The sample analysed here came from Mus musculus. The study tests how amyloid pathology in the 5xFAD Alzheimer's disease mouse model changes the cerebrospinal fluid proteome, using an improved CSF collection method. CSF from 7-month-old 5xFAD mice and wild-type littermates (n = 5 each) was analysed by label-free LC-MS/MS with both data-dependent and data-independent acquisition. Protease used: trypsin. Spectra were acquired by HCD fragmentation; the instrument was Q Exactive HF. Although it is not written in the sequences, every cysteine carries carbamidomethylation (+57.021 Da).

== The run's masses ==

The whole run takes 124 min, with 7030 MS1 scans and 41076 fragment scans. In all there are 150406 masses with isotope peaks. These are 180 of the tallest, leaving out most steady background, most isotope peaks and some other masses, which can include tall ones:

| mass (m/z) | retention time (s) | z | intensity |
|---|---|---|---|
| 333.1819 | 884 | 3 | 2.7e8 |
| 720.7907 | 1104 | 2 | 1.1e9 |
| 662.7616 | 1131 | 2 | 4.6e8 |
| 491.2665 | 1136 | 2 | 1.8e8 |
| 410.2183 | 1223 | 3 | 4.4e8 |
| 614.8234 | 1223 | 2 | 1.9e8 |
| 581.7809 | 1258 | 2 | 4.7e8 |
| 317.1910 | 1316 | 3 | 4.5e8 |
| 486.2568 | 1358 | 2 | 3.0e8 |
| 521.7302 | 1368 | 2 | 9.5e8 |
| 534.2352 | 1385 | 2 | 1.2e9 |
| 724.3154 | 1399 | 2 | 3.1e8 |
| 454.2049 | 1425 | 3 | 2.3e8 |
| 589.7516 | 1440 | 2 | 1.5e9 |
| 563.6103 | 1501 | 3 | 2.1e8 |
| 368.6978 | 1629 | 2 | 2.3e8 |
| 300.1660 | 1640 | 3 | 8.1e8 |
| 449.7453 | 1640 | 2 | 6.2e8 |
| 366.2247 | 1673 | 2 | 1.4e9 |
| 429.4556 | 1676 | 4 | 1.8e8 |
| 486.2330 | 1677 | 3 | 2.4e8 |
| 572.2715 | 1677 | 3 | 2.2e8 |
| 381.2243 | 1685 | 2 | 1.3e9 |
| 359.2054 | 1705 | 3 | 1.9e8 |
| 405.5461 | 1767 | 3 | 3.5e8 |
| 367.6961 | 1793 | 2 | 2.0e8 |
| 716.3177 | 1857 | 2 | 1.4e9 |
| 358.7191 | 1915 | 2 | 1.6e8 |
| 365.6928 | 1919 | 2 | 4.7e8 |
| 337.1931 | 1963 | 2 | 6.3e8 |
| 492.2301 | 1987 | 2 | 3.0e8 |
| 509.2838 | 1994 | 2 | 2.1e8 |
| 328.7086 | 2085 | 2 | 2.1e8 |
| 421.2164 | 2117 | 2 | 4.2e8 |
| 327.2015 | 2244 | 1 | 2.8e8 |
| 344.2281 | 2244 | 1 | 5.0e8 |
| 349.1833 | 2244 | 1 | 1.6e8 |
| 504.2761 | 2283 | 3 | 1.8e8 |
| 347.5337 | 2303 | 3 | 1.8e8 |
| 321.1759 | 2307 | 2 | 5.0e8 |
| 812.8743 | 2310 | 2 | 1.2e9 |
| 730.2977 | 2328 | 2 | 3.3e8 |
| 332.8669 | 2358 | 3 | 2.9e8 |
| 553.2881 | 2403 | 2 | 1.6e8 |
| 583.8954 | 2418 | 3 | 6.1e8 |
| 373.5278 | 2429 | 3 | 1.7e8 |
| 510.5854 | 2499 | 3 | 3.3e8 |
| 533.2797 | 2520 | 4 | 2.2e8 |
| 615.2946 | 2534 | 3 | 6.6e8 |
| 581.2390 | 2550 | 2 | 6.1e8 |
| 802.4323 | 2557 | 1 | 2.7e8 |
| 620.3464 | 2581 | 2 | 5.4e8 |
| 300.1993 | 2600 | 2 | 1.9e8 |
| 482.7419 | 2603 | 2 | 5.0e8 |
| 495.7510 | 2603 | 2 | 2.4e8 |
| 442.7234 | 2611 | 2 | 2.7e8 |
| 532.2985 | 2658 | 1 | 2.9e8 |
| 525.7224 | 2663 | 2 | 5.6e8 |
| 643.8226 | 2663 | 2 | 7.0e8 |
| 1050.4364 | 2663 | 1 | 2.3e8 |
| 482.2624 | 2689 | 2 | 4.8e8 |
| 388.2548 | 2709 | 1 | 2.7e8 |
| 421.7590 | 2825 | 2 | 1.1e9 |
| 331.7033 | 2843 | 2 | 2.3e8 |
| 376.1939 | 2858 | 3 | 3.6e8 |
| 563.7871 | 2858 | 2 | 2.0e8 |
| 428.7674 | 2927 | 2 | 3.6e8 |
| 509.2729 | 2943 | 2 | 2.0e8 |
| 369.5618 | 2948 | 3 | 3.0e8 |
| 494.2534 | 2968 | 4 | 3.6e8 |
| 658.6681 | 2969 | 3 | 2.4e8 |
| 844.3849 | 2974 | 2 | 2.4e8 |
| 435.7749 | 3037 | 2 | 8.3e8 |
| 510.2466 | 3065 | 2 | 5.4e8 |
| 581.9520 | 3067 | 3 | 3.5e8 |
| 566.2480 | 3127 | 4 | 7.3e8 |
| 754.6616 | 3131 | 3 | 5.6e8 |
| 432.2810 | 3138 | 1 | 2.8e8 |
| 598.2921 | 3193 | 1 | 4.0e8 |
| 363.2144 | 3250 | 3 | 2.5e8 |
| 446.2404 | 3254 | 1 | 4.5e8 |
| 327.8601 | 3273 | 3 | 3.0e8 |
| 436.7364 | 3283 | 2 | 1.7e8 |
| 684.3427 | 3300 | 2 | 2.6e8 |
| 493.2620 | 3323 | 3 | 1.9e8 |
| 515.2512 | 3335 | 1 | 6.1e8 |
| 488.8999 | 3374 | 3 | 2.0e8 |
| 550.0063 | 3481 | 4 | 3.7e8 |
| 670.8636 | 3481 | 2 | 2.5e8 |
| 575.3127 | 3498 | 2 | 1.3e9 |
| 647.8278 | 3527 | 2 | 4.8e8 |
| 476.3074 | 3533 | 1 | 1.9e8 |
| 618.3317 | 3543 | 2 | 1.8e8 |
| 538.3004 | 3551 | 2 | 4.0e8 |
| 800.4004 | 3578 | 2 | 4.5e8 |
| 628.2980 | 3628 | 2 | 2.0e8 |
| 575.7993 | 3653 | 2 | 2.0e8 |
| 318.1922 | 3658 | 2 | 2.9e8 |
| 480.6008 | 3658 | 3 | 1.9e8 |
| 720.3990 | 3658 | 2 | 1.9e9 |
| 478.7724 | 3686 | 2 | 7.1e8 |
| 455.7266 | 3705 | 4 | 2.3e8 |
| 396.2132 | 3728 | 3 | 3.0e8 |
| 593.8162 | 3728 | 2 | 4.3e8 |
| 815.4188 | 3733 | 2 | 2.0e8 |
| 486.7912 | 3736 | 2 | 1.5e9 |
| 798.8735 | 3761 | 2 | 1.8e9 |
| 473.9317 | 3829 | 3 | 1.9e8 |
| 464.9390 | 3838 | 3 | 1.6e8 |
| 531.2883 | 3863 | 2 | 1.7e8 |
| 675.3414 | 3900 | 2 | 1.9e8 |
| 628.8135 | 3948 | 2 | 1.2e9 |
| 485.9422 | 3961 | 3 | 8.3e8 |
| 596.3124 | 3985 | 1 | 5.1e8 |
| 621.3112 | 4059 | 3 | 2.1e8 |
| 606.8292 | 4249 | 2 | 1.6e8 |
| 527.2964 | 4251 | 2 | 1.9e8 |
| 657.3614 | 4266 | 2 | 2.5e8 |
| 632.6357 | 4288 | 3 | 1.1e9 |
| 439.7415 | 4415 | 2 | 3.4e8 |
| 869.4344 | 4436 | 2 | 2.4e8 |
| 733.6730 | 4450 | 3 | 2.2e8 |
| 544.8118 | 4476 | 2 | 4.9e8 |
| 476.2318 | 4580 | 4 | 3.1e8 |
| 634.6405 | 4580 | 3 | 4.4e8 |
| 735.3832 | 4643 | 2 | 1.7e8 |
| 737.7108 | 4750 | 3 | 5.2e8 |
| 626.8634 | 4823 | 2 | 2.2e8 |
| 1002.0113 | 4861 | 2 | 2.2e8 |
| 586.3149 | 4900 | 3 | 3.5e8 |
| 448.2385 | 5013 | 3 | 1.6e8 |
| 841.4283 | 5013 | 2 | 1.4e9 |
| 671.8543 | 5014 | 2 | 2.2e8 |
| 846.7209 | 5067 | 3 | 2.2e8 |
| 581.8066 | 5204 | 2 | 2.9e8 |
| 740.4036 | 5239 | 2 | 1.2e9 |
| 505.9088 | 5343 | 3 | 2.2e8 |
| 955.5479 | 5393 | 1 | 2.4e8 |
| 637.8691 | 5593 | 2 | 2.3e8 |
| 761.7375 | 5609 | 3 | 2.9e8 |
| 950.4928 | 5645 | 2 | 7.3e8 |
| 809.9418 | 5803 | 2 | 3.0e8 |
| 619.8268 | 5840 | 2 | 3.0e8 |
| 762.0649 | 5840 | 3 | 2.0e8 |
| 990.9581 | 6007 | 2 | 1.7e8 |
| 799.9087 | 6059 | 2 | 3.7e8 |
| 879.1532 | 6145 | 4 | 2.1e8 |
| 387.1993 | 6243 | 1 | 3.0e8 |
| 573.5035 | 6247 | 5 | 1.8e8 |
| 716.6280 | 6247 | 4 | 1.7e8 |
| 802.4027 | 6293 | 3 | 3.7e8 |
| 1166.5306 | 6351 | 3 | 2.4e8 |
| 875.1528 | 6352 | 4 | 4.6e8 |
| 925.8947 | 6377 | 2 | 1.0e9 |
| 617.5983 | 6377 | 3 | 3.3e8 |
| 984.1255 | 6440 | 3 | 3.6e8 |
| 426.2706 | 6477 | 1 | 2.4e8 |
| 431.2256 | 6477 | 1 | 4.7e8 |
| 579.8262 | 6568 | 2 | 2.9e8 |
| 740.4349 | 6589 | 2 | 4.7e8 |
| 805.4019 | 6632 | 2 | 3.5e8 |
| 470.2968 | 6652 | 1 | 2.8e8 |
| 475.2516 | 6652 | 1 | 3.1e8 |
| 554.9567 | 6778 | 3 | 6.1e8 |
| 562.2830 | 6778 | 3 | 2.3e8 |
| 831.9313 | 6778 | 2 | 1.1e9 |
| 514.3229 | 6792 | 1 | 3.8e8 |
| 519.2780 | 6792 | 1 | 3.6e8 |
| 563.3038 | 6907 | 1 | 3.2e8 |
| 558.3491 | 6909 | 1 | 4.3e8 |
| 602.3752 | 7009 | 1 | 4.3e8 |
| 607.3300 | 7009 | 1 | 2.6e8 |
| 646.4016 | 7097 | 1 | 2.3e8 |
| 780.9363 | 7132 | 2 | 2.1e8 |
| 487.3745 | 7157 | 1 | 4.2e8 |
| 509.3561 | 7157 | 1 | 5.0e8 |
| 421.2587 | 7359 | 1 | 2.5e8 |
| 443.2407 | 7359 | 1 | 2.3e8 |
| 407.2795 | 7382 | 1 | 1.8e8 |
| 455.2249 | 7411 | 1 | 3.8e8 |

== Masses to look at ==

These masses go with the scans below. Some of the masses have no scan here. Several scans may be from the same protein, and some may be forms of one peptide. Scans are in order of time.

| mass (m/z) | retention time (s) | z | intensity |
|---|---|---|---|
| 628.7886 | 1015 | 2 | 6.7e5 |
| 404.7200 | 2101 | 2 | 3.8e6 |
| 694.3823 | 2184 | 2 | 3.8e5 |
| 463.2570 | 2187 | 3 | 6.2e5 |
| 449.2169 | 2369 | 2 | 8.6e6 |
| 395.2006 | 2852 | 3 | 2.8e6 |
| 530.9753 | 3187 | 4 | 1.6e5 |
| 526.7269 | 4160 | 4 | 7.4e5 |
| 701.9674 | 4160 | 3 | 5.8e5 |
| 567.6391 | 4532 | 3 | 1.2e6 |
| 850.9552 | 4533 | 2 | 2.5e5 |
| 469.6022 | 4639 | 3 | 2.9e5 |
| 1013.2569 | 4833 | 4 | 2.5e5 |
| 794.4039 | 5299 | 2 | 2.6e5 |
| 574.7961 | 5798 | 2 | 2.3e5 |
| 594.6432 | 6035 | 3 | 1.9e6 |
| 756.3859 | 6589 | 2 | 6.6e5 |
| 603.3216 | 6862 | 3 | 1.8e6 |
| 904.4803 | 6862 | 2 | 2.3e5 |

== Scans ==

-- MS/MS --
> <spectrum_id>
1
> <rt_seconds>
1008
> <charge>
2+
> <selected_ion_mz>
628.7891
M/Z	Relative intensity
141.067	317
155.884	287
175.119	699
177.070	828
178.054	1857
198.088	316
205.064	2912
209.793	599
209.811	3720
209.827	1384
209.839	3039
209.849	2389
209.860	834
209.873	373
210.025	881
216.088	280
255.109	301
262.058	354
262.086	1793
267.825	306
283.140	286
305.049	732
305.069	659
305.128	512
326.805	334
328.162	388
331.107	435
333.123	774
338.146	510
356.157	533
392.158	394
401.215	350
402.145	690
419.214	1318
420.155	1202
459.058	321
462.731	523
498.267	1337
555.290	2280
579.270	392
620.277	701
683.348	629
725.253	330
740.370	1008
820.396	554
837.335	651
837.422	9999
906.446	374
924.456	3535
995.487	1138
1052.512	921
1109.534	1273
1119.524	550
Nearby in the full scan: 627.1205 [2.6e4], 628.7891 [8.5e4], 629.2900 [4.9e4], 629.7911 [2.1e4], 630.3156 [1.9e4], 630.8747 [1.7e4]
Top hit: M[Oxidation]GGASPGQGPPER (0.99)
From: Sulfhydryl oxidase 1 (Qsox1, Q8BND5)
Matched peaks: 175.119 y1; 401.215 y3; 498.267 y4; 555.290 y5; 683.348 y6; 740.370 y7; 837.422 y8; 419.214 y8^2; 924.456 y9; 462.731 y9^2; 995.487 y10; 1052.512 y11; 1109.534 y12; 205.064 b2; 262.086 b3; 333.123 b4; 420.155 b5; 820.396 y8-17; 906.446 y9-18; 141.067 b2-64; 198.088 b3-64; 356.157 b5-64; 402.145 b5-18; 177.070 a2; 305.128 a4; 392.158 a5; 620.277 parent-17^2; 283.140 internal-PGQ

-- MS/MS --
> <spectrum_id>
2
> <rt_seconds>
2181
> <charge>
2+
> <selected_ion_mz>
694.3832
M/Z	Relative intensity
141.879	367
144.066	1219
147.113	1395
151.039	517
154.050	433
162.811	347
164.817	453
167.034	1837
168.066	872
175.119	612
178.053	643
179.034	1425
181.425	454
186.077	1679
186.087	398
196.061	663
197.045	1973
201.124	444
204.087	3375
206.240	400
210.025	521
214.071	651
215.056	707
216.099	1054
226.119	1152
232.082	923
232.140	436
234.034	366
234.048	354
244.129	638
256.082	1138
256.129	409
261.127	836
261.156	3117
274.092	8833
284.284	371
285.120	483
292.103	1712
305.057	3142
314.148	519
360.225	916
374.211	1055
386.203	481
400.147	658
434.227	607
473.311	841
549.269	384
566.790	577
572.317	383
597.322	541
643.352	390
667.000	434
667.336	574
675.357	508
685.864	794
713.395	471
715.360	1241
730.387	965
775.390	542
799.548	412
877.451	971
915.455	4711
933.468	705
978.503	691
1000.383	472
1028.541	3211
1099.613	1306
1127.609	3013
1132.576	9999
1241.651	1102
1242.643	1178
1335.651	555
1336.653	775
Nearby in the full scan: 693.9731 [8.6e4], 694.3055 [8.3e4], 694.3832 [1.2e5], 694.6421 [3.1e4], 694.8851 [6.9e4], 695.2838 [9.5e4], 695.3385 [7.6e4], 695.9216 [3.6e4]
Top hit: RVLNTESDLVNK (0.99)
From: Sulfhydryl oxidase 1 (Qsox1, Q8BND5)
Matched peaks: 147.113 y1; 261.156 y2; 360.225 y3; 473.311 y4; 713.395 b6; 915.455 b8; 1028.541 b9; 1127.609 b10; 1241.651 b11; 244.129 y2-17; 1099.613 a10; 685.864 parent-17^2

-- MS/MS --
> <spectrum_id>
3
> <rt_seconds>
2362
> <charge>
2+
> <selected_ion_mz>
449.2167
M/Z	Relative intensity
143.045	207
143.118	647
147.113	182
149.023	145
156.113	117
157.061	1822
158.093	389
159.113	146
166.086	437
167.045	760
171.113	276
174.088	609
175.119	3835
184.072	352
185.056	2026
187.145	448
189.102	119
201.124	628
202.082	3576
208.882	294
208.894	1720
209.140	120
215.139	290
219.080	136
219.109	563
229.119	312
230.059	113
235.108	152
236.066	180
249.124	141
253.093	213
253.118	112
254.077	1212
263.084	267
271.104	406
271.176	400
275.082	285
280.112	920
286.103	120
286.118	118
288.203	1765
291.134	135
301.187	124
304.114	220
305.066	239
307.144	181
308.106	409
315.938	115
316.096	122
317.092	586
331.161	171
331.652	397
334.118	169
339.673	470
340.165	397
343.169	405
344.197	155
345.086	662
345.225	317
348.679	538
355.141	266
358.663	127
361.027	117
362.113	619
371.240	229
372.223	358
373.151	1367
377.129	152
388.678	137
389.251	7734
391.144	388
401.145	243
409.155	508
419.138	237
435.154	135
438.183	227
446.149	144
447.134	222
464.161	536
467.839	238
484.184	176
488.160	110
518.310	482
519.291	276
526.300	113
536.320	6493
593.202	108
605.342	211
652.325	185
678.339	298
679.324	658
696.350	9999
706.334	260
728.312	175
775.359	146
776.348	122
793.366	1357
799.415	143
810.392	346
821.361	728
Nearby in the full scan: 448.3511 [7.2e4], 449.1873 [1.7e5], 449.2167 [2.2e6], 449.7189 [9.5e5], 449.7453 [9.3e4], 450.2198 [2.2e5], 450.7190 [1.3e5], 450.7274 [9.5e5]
Top hit: SNCFTIR (0.99)
From: Integral membrane protein 2B (Itm2b, O89051)
Matched peaks: 175.119 y1; 288.203 y2; 389.251 y3; 536.320 y4; 696.350 y5; 348.679 y5^2; 810.392 y6; 202.082 b2; 362.113 b3; 158.093 y1-17; 271.176 y2-17; 371.240 y3-18; 372.223 y3-17; 518.310 y4-18; 519.291 y4-17; 678.339 y5-18; 679.324 y5-17; 339.673 y5-18^2; 340.165 y5-17^2; 793.366 y6-17; 184.072 b2-18; 185.056 b2-17; 345.086 b3-17; 593.202 b5-17; 174.088 a2; 334.118 a3; 187.145 internal-TI-28; 215.139 internal-TI; 249.124 internal-FT; 275.082 internal-NC; 280.112 internal-CF-28; 308.106 internal-CF; 391.144 internal-CFT-18; 409.155 internal-CFT

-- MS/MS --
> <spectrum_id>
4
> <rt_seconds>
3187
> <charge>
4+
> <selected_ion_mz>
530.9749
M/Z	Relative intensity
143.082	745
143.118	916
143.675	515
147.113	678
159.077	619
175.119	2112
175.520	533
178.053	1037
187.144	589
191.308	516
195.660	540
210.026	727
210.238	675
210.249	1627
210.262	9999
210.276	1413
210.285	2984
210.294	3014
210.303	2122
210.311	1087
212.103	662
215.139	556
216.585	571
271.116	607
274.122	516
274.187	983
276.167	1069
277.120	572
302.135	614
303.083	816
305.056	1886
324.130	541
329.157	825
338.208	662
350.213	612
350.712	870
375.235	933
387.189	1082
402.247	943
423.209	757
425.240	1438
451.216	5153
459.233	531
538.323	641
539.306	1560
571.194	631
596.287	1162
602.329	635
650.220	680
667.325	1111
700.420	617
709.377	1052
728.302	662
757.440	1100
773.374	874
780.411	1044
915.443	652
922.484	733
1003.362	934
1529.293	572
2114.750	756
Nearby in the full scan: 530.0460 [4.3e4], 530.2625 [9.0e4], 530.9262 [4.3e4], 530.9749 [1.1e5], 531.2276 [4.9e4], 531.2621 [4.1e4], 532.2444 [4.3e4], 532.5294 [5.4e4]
Top hit: DCADHFEQMAAASM[Oxidation]HQVR picked at isotope +1 (0.90)
From: Sulfhydryl oxidase 1 (Qsox1, Q8BND5)
Matched peaks: 175.119 y1; 274.187 y2; 402.247 y3; 539.306 y4; 773.374 y6; 387.189 y6^2; 915.443 y8; 1003.362 b8; 709.377 y6-64; 780.411 y7-64; 922.484 y9-64

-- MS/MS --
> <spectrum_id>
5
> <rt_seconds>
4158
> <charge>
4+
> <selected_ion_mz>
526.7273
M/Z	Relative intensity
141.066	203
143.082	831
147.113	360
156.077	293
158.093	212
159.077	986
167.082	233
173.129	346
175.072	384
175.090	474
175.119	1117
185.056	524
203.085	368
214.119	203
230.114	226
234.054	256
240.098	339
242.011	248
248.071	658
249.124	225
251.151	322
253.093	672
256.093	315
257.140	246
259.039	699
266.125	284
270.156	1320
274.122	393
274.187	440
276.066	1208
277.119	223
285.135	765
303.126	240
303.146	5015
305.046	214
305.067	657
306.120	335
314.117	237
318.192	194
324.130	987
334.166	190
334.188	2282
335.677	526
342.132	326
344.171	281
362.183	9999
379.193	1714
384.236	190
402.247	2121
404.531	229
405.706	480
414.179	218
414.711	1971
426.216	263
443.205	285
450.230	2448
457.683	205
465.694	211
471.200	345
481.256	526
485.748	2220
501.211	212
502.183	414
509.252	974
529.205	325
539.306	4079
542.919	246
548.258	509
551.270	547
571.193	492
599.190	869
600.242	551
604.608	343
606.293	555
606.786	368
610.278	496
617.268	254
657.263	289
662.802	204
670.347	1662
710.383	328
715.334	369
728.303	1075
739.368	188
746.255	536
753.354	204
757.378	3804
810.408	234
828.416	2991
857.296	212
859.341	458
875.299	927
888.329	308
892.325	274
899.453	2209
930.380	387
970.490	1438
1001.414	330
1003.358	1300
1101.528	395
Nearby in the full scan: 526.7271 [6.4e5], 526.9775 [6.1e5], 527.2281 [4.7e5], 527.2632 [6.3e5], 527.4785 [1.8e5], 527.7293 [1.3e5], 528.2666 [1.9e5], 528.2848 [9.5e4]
Top hit: DCADHFEQMAAASMHQVR (0.99)
From: Sulfhydryl oxidase 1 (Qsox1, Q8BND5)
Matched peaks: 175.119 y1; 274.187 y2; 402.247 y3; 539.306 y4; 270.156 y4^2; 670.347 y5; 335.677 y5^2; 757.378 y6; 379.193 y6^2; 828.416 y7; 414.711 y7^2; 899.453 y8; 450.230 y8^2; 970.490 y9; 485.748 y9^2; 1101.528 y10; 551.270 y10^2; 753.354 y13^2; 548.258 y14^3; 610.278 y16^3; 276.066 b2; 599.190 b5; 746.255 b6; 875.299 b7; 1003.358 b8; 502.183 b8^2; 158.093 y1-17; 384.236 y3-18; 739.368 y6-18; 810.408 y7-18; 405.706 y7-18^2; 606.293 y11-18^2; 606.786 y11-17^2; 857.296 b7-18; 248.071 a2; 571.193 a5; 141.066 internal-AS-18; 143.082 internal-AA; 159.077 internal-AS; 175.090 internal-MA-28; 203.085 internal-MA; 214.119 internal-AAA; 230.114 internal-AAS; 249.124 internal-FE-28; 253.093 internal-DH; 257.140 internal-HF-28; 266.125 internal-HQ; 274.122 internal-MAA; 277.119 internal-FE; 285.135 internal-HF; 324.130 internal-ADH; 414.179 internal-HFE; 471.200 internal-ADHF; 529.205 internal-DHFE

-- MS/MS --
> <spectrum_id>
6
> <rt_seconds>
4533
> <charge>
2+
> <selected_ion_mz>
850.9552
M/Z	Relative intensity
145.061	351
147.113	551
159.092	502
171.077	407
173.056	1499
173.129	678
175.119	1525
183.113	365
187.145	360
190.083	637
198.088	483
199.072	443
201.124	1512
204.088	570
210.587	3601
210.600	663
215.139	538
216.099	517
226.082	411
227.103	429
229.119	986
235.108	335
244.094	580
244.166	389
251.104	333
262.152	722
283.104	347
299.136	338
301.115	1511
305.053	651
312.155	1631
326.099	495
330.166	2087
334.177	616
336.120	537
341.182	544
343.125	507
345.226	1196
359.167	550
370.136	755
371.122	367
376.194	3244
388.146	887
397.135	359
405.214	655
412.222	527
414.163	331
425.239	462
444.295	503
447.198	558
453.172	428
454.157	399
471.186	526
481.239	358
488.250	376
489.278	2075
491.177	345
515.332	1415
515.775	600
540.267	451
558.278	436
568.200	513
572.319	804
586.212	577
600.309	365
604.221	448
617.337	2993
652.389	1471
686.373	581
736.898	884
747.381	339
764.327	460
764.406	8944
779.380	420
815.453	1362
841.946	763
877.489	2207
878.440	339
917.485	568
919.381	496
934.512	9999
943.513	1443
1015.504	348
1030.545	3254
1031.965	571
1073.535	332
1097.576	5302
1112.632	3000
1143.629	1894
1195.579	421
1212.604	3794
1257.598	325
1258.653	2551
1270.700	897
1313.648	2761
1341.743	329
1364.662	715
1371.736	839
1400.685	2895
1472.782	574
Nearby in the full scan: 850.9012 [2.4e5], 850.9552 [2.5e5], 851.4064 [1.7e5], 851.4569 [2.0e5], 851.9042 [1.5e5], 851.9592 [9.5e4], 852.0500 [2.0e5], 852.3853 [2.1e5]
Top hit: EVTLDLSQYHAVAVR (0.99)
From: Sulfhydryl oxidase 1 (Qsox1, Q8BND5)
Matched peaks: 175.119 y1; 345.226 y3; 444.295 y4; 515.332 y5; 652.389 y6; 815.453 y7; 943.513 y8; 1030.545 y9; 515.775 y9^2; 1143.629 y10; 572.319 y10^2; 1258.653 y11; 1371.736 y12; 686.373 y12^2; 1472.782 y13; 736.898 y13^2; 229.119 b2; 330.166 b3; 558.278 b5; 312.155 b3-18; 425.239 b4-18; 540.267 b5-18; 201.124 a2; 841.946 parent-18^2
Probable co-eluting peptide: GDQSTDYGIFQINSR, 2+, precursor 850.90. Ions: 173.056 b2; 262.152 y2; 301.115 b3; 376.194 y3; 388.146 b4; 489.278 y4; 604.221 b6; 617.337 y5; 764.406 y6; 877.489 y7; 934.512 y8; 1097.576 y9; 1212.604 y10; 1313.648 y11; 1400.685 y12

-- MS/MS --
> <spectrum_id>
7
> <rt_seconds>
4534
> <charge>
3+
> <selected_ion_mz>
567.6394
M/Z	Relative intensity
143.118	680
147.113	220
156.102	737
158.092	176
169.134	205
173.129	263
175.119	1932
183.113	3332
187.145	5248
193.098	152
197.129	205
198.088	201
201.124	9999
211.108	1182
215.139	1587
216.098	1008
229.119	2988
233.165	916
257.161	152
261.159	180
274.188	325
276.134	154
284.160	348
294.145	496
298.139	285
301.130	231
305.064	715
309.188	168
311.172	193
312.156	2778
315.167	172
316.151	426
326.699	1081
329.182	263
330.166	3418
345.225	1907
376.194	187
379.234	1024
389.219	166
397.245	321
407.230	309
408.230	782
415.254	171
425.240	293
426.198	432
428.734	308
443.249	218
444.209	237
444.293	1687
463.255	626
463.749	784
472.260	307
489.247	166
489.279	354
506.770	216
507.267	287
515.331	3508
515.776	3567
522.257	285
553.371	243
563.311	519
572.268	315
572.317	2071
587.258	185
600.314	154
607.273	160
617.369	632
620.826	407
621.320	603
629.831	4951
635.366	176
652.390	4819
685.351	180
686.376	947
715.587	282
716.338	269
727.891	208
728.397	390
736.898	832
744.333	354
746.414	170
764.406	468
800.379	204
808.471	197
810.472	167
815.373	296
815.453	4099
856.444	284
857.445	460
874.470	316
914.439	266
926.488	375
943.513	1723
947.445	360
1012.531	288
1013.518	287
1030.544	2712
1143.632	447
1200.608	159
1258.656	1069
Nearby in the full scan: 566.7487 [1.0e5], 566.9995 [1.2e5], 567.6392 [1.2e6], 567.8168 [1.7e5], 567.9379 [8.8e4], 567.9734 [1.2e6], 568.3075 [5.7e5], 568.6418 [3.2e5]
Same neutral mass as scan 6, in a different charge state and at about the same time. Recurring here: that scan's y8, y9, y9^2, y10, y10^2, y11, y12^2 and y13^2.
Top hit: EVTLDLSQYHAVAVR (0.99)
From: Sulfhydryl oxidase 1 (Qsox1, Q8BND5)
Matched peaks: 175.119 y1; 274.188 y2; 345.225 y3; 444.293 y4; 515.331 y5; 652.390 y6; 326.699 y6^2; 815.453 y7; 408.230 y7^2; 943.513 y8; 472.260 y8^2; 1030.544 y9; 515.776 y9^2; 1143.632 y10; 572.317 y10^2; 1258.656 y11; 629.831 y11^2; 686.376 y12^2; 736.898 y13^2; 229.119 b2; 330.166 b3; 443.249 b4; 158.092 y1-17; 257.161 y2-17; 635.366 y6-17; 926.488 y8-17; 463.749 y8-17^2; 1012.531 y9-18; 1013.518 y9-17; 506.770 y9-18^2; 507.267 y9-17^2; 563.311 y10-18^2; 620.826 y11-18^2; 621.320 y11-17^2; 727.891 y13-18^2; 211.108 b2-18; 312.156 b3-18; 425.240 b4-18; 201.124 a2; 415.254 a4; 187.145 internal-TL-28; 197.129 internal-TL-18; 198.088 internal-SQ-18; 215.139 internal-TL; 216.098 internal-SQ; 298.139 internal-DLS-18; 301.130 internal-YH; 311.172 internal-LSQ-18; 316.151 internal-DLS; 329.182 internal-LSQ; 444.209 internal-DLSQ
Probable co-eluting peptide: LFQEPLM[Oxidation]LK, 2+, precursor 567.82. Ions: 147.113 y1; 261.159 b2; 389.219 b3; 407.230 y3; 617.369 y5; 728.397 b6; 746.414 y6; 874.470 y7

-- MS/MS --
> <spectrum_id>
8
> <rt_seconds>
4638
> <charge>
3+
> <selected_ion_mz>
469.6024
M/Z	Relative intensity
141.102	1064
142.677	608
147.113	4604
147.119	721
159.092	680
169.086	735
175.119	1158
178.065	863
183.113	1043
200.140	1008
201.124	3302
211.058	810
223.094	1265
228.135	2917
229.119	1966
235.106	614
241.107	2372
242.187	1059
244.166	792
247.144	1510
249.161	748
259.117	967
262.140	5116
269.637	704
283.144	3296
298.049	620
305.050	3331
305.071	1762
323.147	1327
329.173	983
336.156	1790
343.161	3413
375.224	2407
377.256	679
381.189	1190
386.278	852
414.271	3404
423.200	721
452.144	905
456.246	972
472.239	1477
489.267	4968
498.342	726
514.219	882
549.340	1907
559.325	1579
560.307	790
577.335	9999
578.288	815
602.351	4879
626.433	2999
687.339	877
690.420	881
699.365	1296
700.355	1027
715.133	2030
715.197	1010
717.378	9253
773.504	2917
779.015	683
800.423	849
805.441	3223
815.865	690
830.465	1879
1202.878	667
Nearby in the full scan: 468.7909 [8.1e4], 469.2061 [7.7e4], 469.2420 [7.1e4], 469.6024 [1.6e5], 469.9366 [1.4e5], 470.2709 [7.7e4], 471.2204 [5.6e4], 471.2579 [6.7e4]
Top hit: KLTAYLDLNLDK (0.99)
From: Integral membrane protein 2B (Itm2b, O89051)
Matched peaks: 147.113 y1; 262.140 y2; 375.224 y3; 489.267 y4; 602.351 y5; 717.378 y6; 830.465 y7; 242.187 b2; 414.271 b4; 577.335 b5; 690.420 b6; 805.441 b7; 472.239 y4-17; 699.365 y6-18; 700.355 y6-17; 559.325 b5-18; 560.307 b5-17; 386.278 a4; 549.340 a5; 200.140 internal-LN-28; 201.124 internal-LD-28; 228.135 internal-LN; 229.119 internal-LD; 235.106 internal-AY; 336.156 internal-TAY; 343.161 internal-DLN; 456.246 internal-LDLN

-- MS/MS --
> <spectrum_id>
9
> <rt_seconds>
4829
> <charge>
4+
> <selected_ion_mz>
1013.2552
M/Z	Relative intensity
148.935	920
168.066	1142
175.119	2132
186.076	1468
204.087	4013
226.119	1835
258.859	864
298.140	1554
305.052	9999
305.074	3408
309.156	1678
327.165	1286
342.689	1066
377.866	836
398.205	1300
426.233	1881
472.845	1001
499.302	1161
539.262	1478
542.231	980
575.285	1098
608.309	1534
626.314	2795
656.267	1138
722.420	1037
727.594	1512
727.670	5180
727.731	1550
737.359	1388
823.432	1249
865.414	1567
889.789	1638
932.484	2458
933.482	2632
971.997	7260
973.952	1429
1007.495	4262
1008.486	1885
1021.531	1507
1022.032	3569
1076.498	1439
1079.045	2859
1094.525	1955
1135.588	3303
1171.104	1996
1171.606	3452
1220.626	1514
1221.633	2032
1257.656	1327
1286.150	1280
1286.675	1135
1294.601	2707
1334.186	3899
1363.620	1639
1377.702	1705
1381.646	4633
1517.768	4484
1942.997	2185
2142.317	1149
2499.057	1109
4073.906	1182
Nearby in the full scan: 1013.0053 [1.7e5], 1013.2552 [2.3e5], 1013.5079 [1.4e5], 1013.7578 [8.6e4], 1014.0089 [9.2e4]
Top hit: NSVLGHEQAASAESPGATALDVPAEKPEASGPQELYTGLR picked at isotope +2 (0.90)
From: Sulfhydryl oxidase 1 (Qsox1, Q8BND5)
Matched peaks: 175.119 y1; 722.420 y6; 426.233 y7^2; 1220.626 y11; 1517.768 y14; 823.432 y15^2; 1942.997 y18; 971.997 y18^2; 1021.531 y19^2; 1079.045 y20^2; 1135.588 y21^2; 1171.104 y22^2; 1221.633 y23^2; 1334.186 y26^2; 889.789 y26^3; 1377.702 y27^2; 608.309 b6; 737.359 b7; 865.414 b8; 1007.495 b10; 1094.525 b11; 1294.601 b13; 1381.646 b14; 1363.620 b14-18; 1008.486 parent-17^4; 226.119 internal-PQ; 298.140 internal-PAE; 327.165 internal-PGAT; 398.205 internal-PGATA; 1022.032 y19^2 13C; 1171.606 y22^2 13C

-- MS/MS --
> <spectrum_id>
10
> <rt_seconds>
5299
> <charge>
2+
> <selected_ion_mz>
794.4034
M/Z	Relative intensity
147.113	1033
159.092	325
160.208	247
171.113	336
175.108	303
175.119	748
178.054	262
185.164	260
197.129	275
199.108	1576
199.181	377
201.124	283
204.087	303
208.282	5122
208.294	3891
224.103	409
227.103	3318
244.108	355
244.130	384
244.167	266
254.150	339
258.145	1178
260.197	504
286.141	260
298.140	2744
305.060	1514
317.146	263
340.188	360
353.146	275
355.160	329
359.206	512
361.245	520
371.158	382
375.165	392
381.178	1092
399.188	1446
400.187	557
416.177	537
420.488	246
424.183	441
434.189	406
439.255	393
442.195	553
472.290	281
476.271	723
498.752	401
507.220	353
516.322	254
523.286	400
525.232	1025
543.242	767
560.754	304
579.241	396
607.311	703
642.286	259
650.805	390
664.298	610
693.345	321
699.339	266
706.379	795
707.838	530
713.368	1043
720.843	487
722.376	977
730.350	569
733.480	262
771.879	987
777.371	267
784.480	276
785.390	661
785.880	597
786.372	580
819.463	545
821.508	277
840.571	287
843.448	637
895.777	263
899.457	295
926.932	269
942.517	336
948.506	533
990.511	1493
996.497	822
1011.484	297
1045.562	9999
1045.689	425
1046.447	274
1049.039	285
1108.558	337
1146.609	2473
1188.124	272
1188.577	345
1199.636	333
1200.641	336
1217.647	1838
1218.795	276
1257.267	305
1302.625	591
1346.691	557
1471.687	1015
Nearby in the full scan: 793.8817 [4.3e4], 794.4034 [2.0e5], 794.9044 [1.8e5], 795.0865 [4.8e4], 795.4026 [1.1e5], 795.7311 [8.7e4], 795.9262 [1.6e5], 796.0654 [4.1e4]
Top hit: GSPEATPELVMDTLK (0.99)
From: Sulfhydryl oxidase 1 (Qsox1, Q8BND5)
Matched peaks: 147.113 y1; 260.197 y2; 361.245 y3; 476.271 y4; 607.311 y5; 706.379 y6; 819.463 y7; 948.506 y8; 1045.562 y9; 523.286 y9^2; 1146.609 y10; 1217.647 y11; 1346.691 y12; 722.376 y13^2; 371.158 b4; 442.195 b5; 543.242 b6; 1199.636 y11-18; 713.368 y13-18^2; 224.103 b3-18; 353.146 b4-18; 424.183 b5-18; 525.232 b6-18; 785.390 parent-18^2; 298.140 internal-PEA; 340.188 internal-PEL; 399.188 internal-PEAT; 439.255 internal-PELV; 1200.641 y11-18 13C

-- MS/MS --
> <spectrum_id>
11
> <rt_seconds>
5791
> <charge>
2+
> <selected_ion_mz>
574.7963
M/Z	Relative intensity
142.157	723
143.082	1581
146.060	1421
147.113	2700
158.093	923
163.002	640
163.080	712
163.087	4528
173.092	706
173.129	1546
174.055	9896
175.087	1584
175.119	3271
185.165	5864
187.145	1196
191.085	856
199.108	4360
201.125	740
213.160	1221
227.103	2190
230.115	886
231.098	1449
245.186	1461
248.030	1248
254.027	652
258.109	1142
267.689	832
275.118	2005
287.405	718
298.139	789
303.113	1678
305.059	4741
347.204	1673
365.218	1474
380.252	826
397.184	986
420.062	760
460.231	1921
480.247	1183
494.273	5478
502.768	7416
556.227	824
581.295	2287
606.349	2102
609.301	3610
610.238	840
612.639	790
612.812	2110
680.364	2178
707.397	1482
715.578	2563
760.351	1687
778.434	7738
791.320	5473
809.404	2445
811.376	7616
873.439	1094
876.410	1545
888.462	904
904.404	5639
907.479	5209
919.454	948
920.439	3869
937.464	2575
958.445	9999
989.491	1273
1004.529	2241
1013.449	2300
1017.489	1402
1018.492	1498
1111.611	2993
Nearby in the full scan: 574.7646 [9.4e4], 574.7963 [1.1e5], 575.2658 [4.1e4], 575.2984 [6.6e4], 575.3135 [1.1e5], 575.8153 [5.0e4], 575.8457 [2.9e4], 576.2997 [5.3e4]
Top hit: GSPEATPELLL with a sodium ion in place of a proton (+21.982 Da) (unlocalised) (0.90)
From: a variant or close relative of Sulfhydryl oxidase 1 (Qsox1, Q8BND5)
Matched peaks: 245.186 y2; 606.349 y5; 707.397 y6; 778.434 y7; 907.479 y8; 1004.529 y9; 791.320 b8; 904.404 b9; 1017.489 b10; 876.410 a9; 989.491 a10; 1018.492 b10 13C

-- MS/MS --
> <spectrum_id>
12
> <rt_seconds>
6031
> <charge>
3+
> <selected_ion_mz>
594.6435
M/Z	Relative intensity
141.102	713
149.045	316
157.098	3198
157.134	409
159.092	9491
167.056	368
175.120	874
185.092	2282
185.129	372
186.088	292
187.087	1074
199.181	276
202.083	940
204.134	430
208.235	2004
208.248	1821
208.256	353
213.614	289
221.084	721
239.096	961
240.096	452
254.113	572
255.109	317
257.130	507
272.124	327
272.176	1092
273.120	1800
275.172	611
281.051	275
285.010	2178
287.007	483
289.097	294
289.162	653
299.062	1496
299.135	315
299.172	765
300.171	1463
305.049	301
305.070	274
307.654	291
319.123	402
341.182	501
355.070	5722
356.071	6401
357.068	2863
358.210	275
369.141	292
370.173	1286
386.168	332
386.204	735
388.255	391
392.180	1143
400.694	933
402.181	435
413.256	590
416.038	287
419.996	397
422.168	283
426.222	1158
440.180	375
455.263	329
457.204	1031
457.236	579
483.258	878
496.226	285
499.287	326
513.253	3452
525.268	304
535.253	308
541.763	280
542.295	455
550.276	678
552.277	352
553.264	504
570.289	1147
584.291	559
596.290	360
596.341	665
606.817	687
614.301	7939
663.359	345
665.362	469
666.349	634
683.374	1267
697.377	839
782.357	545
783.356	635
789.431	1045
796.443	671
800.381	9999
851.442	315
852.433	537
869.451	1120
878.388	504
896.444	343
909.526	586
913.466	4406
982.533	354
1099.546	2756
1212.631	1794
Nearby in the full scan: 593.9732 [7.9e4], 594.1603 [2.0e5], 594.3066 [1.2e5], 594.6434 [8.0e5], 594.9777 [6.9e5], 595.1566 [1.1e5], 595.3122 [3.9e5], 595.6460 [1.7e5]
Top hit: SPSNAILWLWTSHNR (0.99)
From: Sulfhydryl oxidase 1 (Qsox1, Q8BND5)
Matched peaks: 175.120 y1; 289.162 y2; 426.222 y3; 213.614 y3^2; 513.253 y4; 257.130 y4^2; 614.301 y5; 307.654 y5^2; 800.381 y6; 400.694 y6^2; 913.466 y7; 457.236 y7^2; 1099.546 y8; 550.276 y8^2; 1212.631 y9; 606.817 y9^2; 663.359 y10^2; 185.092 b2; 272.124 b3; 386.168 b4; 457.204 b5; 570.289 b6; 683.374 b7; 869.451 b8; 982.533 b9; 496.226 y4-17; 596.290 y5-18; 783.356 y6-17; 392.180 y6-17^2; 896.444 y7-17; 541.763 y8-17^2; 254.113 b3-18; 369.141 b4-17; 440.180 b5-17; 552.277 b6-18; 553.264 b6-17; 665.362 b7-18; 666.349 b7-17; 851.442 b8-18; 852.433 b8-17; 157.098 a2; 542.295 a6; 157.134 internal-AI-28; 185.129 internal-AI; 186.088 internal-NA; 202.083 internal-SN; 255.109 internal-SNA-18; 272.176 internal-LW-28; 273.120 internal-SNA; 299.135 internal-PSN; 299.172 internal-NAI; 300.171 internal-LW; 370.173 internal-PSNA; 386.204 internal-SNAI; 413.256 internal-ILW; 483.258 internal-PSNAI; 596.341 internal-PSNAIL; 159.092 W immonium

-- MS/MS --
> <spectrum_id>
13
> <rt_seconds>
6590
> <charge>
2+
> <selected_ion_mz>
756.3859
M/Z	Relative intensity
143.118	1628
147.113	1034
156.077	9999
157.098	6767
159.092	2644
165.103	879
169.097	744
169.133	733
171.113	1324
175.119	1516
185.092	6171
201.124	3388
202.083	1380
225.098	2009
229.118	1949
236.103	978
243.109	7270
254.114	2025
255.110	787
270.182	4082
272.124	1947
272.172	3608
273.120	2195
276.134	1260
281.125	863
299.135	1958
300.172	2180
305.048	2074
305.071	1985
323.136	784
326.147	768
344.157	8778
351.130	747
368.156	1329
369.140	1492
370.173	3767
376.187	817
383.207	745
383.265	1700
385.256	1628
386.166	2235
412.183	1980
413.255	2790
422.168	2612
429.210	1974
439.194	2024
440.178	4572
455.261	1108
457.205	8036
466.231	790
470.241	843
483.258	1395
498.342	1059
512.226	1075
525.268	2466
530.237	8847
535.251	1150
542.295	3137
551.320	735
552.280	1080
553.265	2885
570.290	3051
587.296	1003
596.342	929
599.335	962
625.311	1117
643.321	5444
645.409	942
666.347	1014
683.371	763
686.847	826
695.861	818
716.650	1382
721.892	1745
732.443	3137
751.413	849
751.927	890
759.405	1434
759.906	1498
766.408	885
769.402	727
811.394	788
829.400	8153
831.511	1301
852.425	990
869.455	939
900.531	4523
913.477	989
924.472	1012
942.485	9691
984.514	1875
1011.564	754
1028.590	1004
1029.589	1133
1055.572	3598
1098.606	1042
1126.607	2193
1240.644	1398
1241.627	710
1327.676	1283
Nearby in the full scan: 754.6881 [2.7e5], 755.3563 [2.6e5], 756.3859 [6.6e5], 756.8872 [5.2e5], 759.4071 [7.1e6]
Against scan 12, the neutral mass is about 270.15 Da lighter. Recurring here: scan 12's b2, b3, b4, b5, b6, b7 and b8. Shifted by that mass: scan 12's y4 to 243.109 (y2 here), y5 to 344.157 (y3 here), y6 to 530.237 (y4 here), y7 to 643.321 (y5 here), y8 to 829.400 (y6 here).
Top hit: SPSNAILWLWTSH (0.99)
From: Sulfhydryl oxidase 1 (Qsox1, Q8BND5)
Matched peaks: 156.077 y1; 243.109 y2; 344.157 y3; 530.237 y4; 643.321 y5; 829.400 y6; 942.485 y7; 1055.572 y8; 1126.607 y9; 1240.644 y10; 1327.676 y11; 185.092 b2; 272.124 b3; 386.166 b4; 457.205 b5; 570.290 b6; 683.371 b7; 869.455 b8; 225.098 y2-18; 326.147 y3-18; 512.226 y4-18; 625.311 y5-18; 811.394 y6-18; 924.472 y7-18; 254.114 b3-18; 368.156 b4-18; 369.140 b4-17; 439.194 b5-18; 440.178 b5-17; 552.280 b6-18; 553.265 b6-17; 666.347 b7-17; 852.425 b8-17; 157.098 a2; 429.210 a5; 542.295 a6; 202.083 internal-SN; 255.110 internal-SNA-18; 273.120 internal-SNA; 281.125 internal-PSN-18; 299.135 internal-PSN; 300.172 internal-LW; 370.173 internal-PSNA; 413.255 internal-ILW; 483.258 internal-PSNAI; 587.296 internal-WLWT; 596.342 internal-PSNAIL; 599.335 internal-LWLW; 159.092 W immonium

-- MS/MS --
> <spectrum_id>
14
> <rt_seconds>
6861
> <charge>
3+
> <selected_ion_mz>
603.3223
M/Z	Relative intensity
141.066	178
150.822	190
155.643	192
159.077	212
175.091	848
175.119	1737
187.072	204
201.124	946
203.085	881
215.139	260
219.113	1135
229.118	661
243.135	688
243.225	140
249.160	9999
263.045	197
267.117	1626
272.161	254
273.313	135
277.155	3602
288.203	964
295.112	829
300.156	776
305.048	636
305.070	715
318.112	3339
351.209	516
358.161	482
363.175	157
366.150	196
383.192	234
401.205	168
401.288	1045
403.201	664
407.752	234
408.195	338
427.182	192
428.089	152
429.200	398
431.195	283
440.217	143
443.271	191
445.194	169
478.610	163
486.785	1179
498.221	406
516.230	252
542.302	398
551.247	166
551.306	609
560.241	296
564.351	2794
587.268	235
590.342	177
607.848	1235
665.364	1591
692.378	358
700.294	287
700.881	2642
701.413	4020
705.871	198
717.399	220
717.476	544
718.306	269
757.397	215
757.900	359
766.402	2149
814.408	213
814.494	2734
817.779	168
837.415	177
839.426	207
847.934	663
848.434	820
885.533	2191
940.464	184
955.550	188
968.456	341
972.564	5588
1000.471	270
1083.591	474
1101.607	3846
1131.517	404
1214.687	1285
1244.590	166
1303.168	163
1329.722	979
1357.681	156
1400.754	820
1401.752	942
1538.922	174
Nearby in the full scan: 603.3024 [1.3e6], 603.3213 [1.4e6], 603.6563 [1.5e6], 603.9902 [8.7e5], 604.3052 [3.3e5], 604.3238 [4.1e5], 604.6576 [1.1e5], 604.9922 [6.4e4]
Top hit: IYMADLESALHYILR (0.99)
From: Sulfhydryl oxidase 1 (Qsox1, Q8BND5)
Matched peaks: 175.119 y1; 288.203 y2; 401.288 y3; 564.351 y4; 701.413 y5; 351.209 y5^2; 814.494 y6; 407.752 y6^2; 885.533 y7; 443.271 y7^2; 972.564 y8; 486.785 y8^2; 1101.607 y9; 551.306 y9^2; 1214.687 y10; 607.848 y10^2; 1329.722 y11; 665.364 y11^2; 1400.754 y12; 700.881 y12^2; 766.402 y13^2; 847.934 y14^2; 277.155 b2; 408.195 b3; 1244.590 b11; 1083.591 y9-18; 542.302 y9-18^2; 757.397 y13-18^2; 839.426 y14-17^2; 249.160 a2; 141.066 internal-SA-18; 159.077 internal-SA; 175.091 internal-MA-28; 187.072 internal-AD; 201.124 internal-DL-28; 203.085 internal-MA; 215.139 internal-LE-28; 229.118 internal-DL; 243.135 internal-LE; 267.117 internal-YM-28; 272.161 internal-SAL; 295.112 internal-YM; 300.156 internal-ADL; 318.112 internal-MAD; 358.161 internal-DLE; 366.150 internal-YMA; 401.205 internal-LESA; 429.200 internal-ADLE; 431.195 internal-MADL; 445.194 internal-DLES; 757.900 y13-18^2 13C; 848.434 y14^2 13C; 1401.752 y12 13C

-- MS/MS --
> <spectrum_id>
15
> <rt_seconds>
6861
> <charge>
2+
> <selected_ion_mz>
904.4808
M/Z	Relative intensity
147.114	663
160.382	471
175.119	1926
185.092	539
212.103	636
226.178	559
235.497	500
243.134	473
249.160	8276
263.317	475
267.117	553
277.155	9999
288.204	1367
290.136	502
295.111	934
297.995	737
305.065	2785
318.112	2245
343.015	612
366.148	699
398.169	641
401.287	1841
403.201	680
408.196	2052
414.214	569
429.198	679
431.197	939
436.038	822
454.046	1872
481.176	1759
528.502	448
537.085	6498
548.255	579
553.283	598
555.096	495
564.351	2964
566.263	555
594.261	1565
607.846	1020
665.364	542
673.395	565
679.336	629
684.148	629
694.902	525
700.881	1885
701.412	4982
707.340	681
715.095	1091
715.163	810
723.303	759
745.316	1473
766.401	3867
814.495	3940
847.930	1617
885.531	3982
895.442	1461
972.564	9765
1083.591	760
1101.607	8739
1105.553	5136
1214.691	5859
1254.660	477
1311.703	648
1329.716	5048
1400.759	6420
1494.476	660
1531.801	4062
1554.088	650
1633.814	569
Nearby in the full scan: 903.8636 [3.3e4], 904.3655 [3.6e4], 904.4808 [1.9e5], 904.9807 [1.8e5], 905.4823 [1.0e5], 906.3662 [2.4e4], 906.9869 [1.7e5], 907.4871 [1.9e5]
The same neutral mass as scan 14, in a different charge state and at about the same time. Shared peaks include scan 14's y10, y10^2, y11, y11^2, y12, y12^2, y13^2 and y14^2.
Top hit: IYMADLESALHYILR (0.99)
From: Sulfhydryl oxidase 1 (Qsox1, Q8BND5)
Matched peaks: 175.119 y1; 288.204 y2; 401.287 y3; 564.351 y4; 701.412 y5; 814.495 y6; 885.531 y7; 972.564 y8; 1101.607 y9; 1214.691 y10; 607.846 y10^2; 1329.716 y11; 665.364 y11^2; 1400.759 y12; 700.881 y12^2; 1531.801 y13; 766.401 y13^2; 847.930 y14^2; 277.155 b2; 408.196 b3; 594.261 b5; 707.340 b6; 1083.591 y9-18; 1311.703 y11-18; 249.160 a2; 566.263 a5; 243.134 internal-LE; 267.117 internal-YM-28; 295.111 internal-YM; 318.112 internal-MAD; 366.148 internal-YMA; 414.214 internal-LHY; 429.198 internal-ADLE; 431.197 internal-MADL; 481.176 internal-YMAD

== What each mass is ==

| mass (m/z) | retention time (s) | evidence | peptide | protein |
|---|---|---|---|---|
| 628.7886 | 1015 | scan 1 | M[Oxidation]GGASPGQGPPER | Qsox1 |
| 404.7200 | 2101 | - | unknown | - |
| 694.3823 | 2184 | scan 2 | RVLNTESDLVNK | Qsox1 |
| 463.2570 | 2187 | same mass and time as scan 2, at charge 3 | RVLNTESDLVNK | Qsox1 |
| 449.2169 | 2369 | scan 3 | SNCFTIR | Itm2b |
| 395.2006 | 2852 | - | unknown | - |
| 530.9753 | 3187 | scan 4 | DCADHFEQMAAASM[Oxidation]HQVR picked at isotope +1 | Qsox1 |
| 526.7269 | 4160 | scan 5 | DCADHFEQMAAASMHQVR | Qsox1 |
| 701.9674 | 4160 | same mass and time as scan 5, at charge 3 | DCADHFEQMAAASMHQVR | Qsox1 |
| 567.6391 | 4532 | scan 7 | EVTLDLSQYHAVAVR | Qsox1 |
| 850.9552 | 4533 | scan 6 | EVTLDLSQYHAVAVR | Qsox1 |
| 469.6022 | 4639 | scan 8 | KLTAYLDLNLDK | Itm2b |
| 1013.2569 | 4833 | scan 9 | NSVLGHEQAASAESPGATALDVPAEKPEASGPQELYTGLR picked at isotope +2 | Qsox1 |
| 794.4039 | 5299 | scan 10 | GSPEATPELVMDTLK | Qsox1 |
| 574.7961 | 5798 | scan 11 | GSPEATPELLL plus a sodium ion in place of a proton (+21.982 Da), site not determined | a variant or close relative of Qsox1 |
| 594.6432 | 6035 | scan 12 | SPSNAILWLWTSHNR | Qsox1 |
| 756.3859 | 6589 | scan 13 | SPSNAILWLWTSH | Qsox1 |
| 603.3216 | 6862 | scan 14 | IYMADLESALHYILR | Qsox1 |
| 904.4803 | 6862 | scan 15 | IYMADLESALHYILR | Qsox1 |

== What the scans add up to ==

- Scans 1, 2, 4, 5, 6, 7, 9, 10, 11, 12, 13, 14 and 15: 10 peptides of Sulfhydryl oxidase 1 (Qsox1, Q8BND5) or of its close relatives.
- Scans 3 and 8: 2 peptides of Integral membrane protein 2B (Itm2b, O89051). These scans cover residues 152-163 and 246-252 of its 266 residues.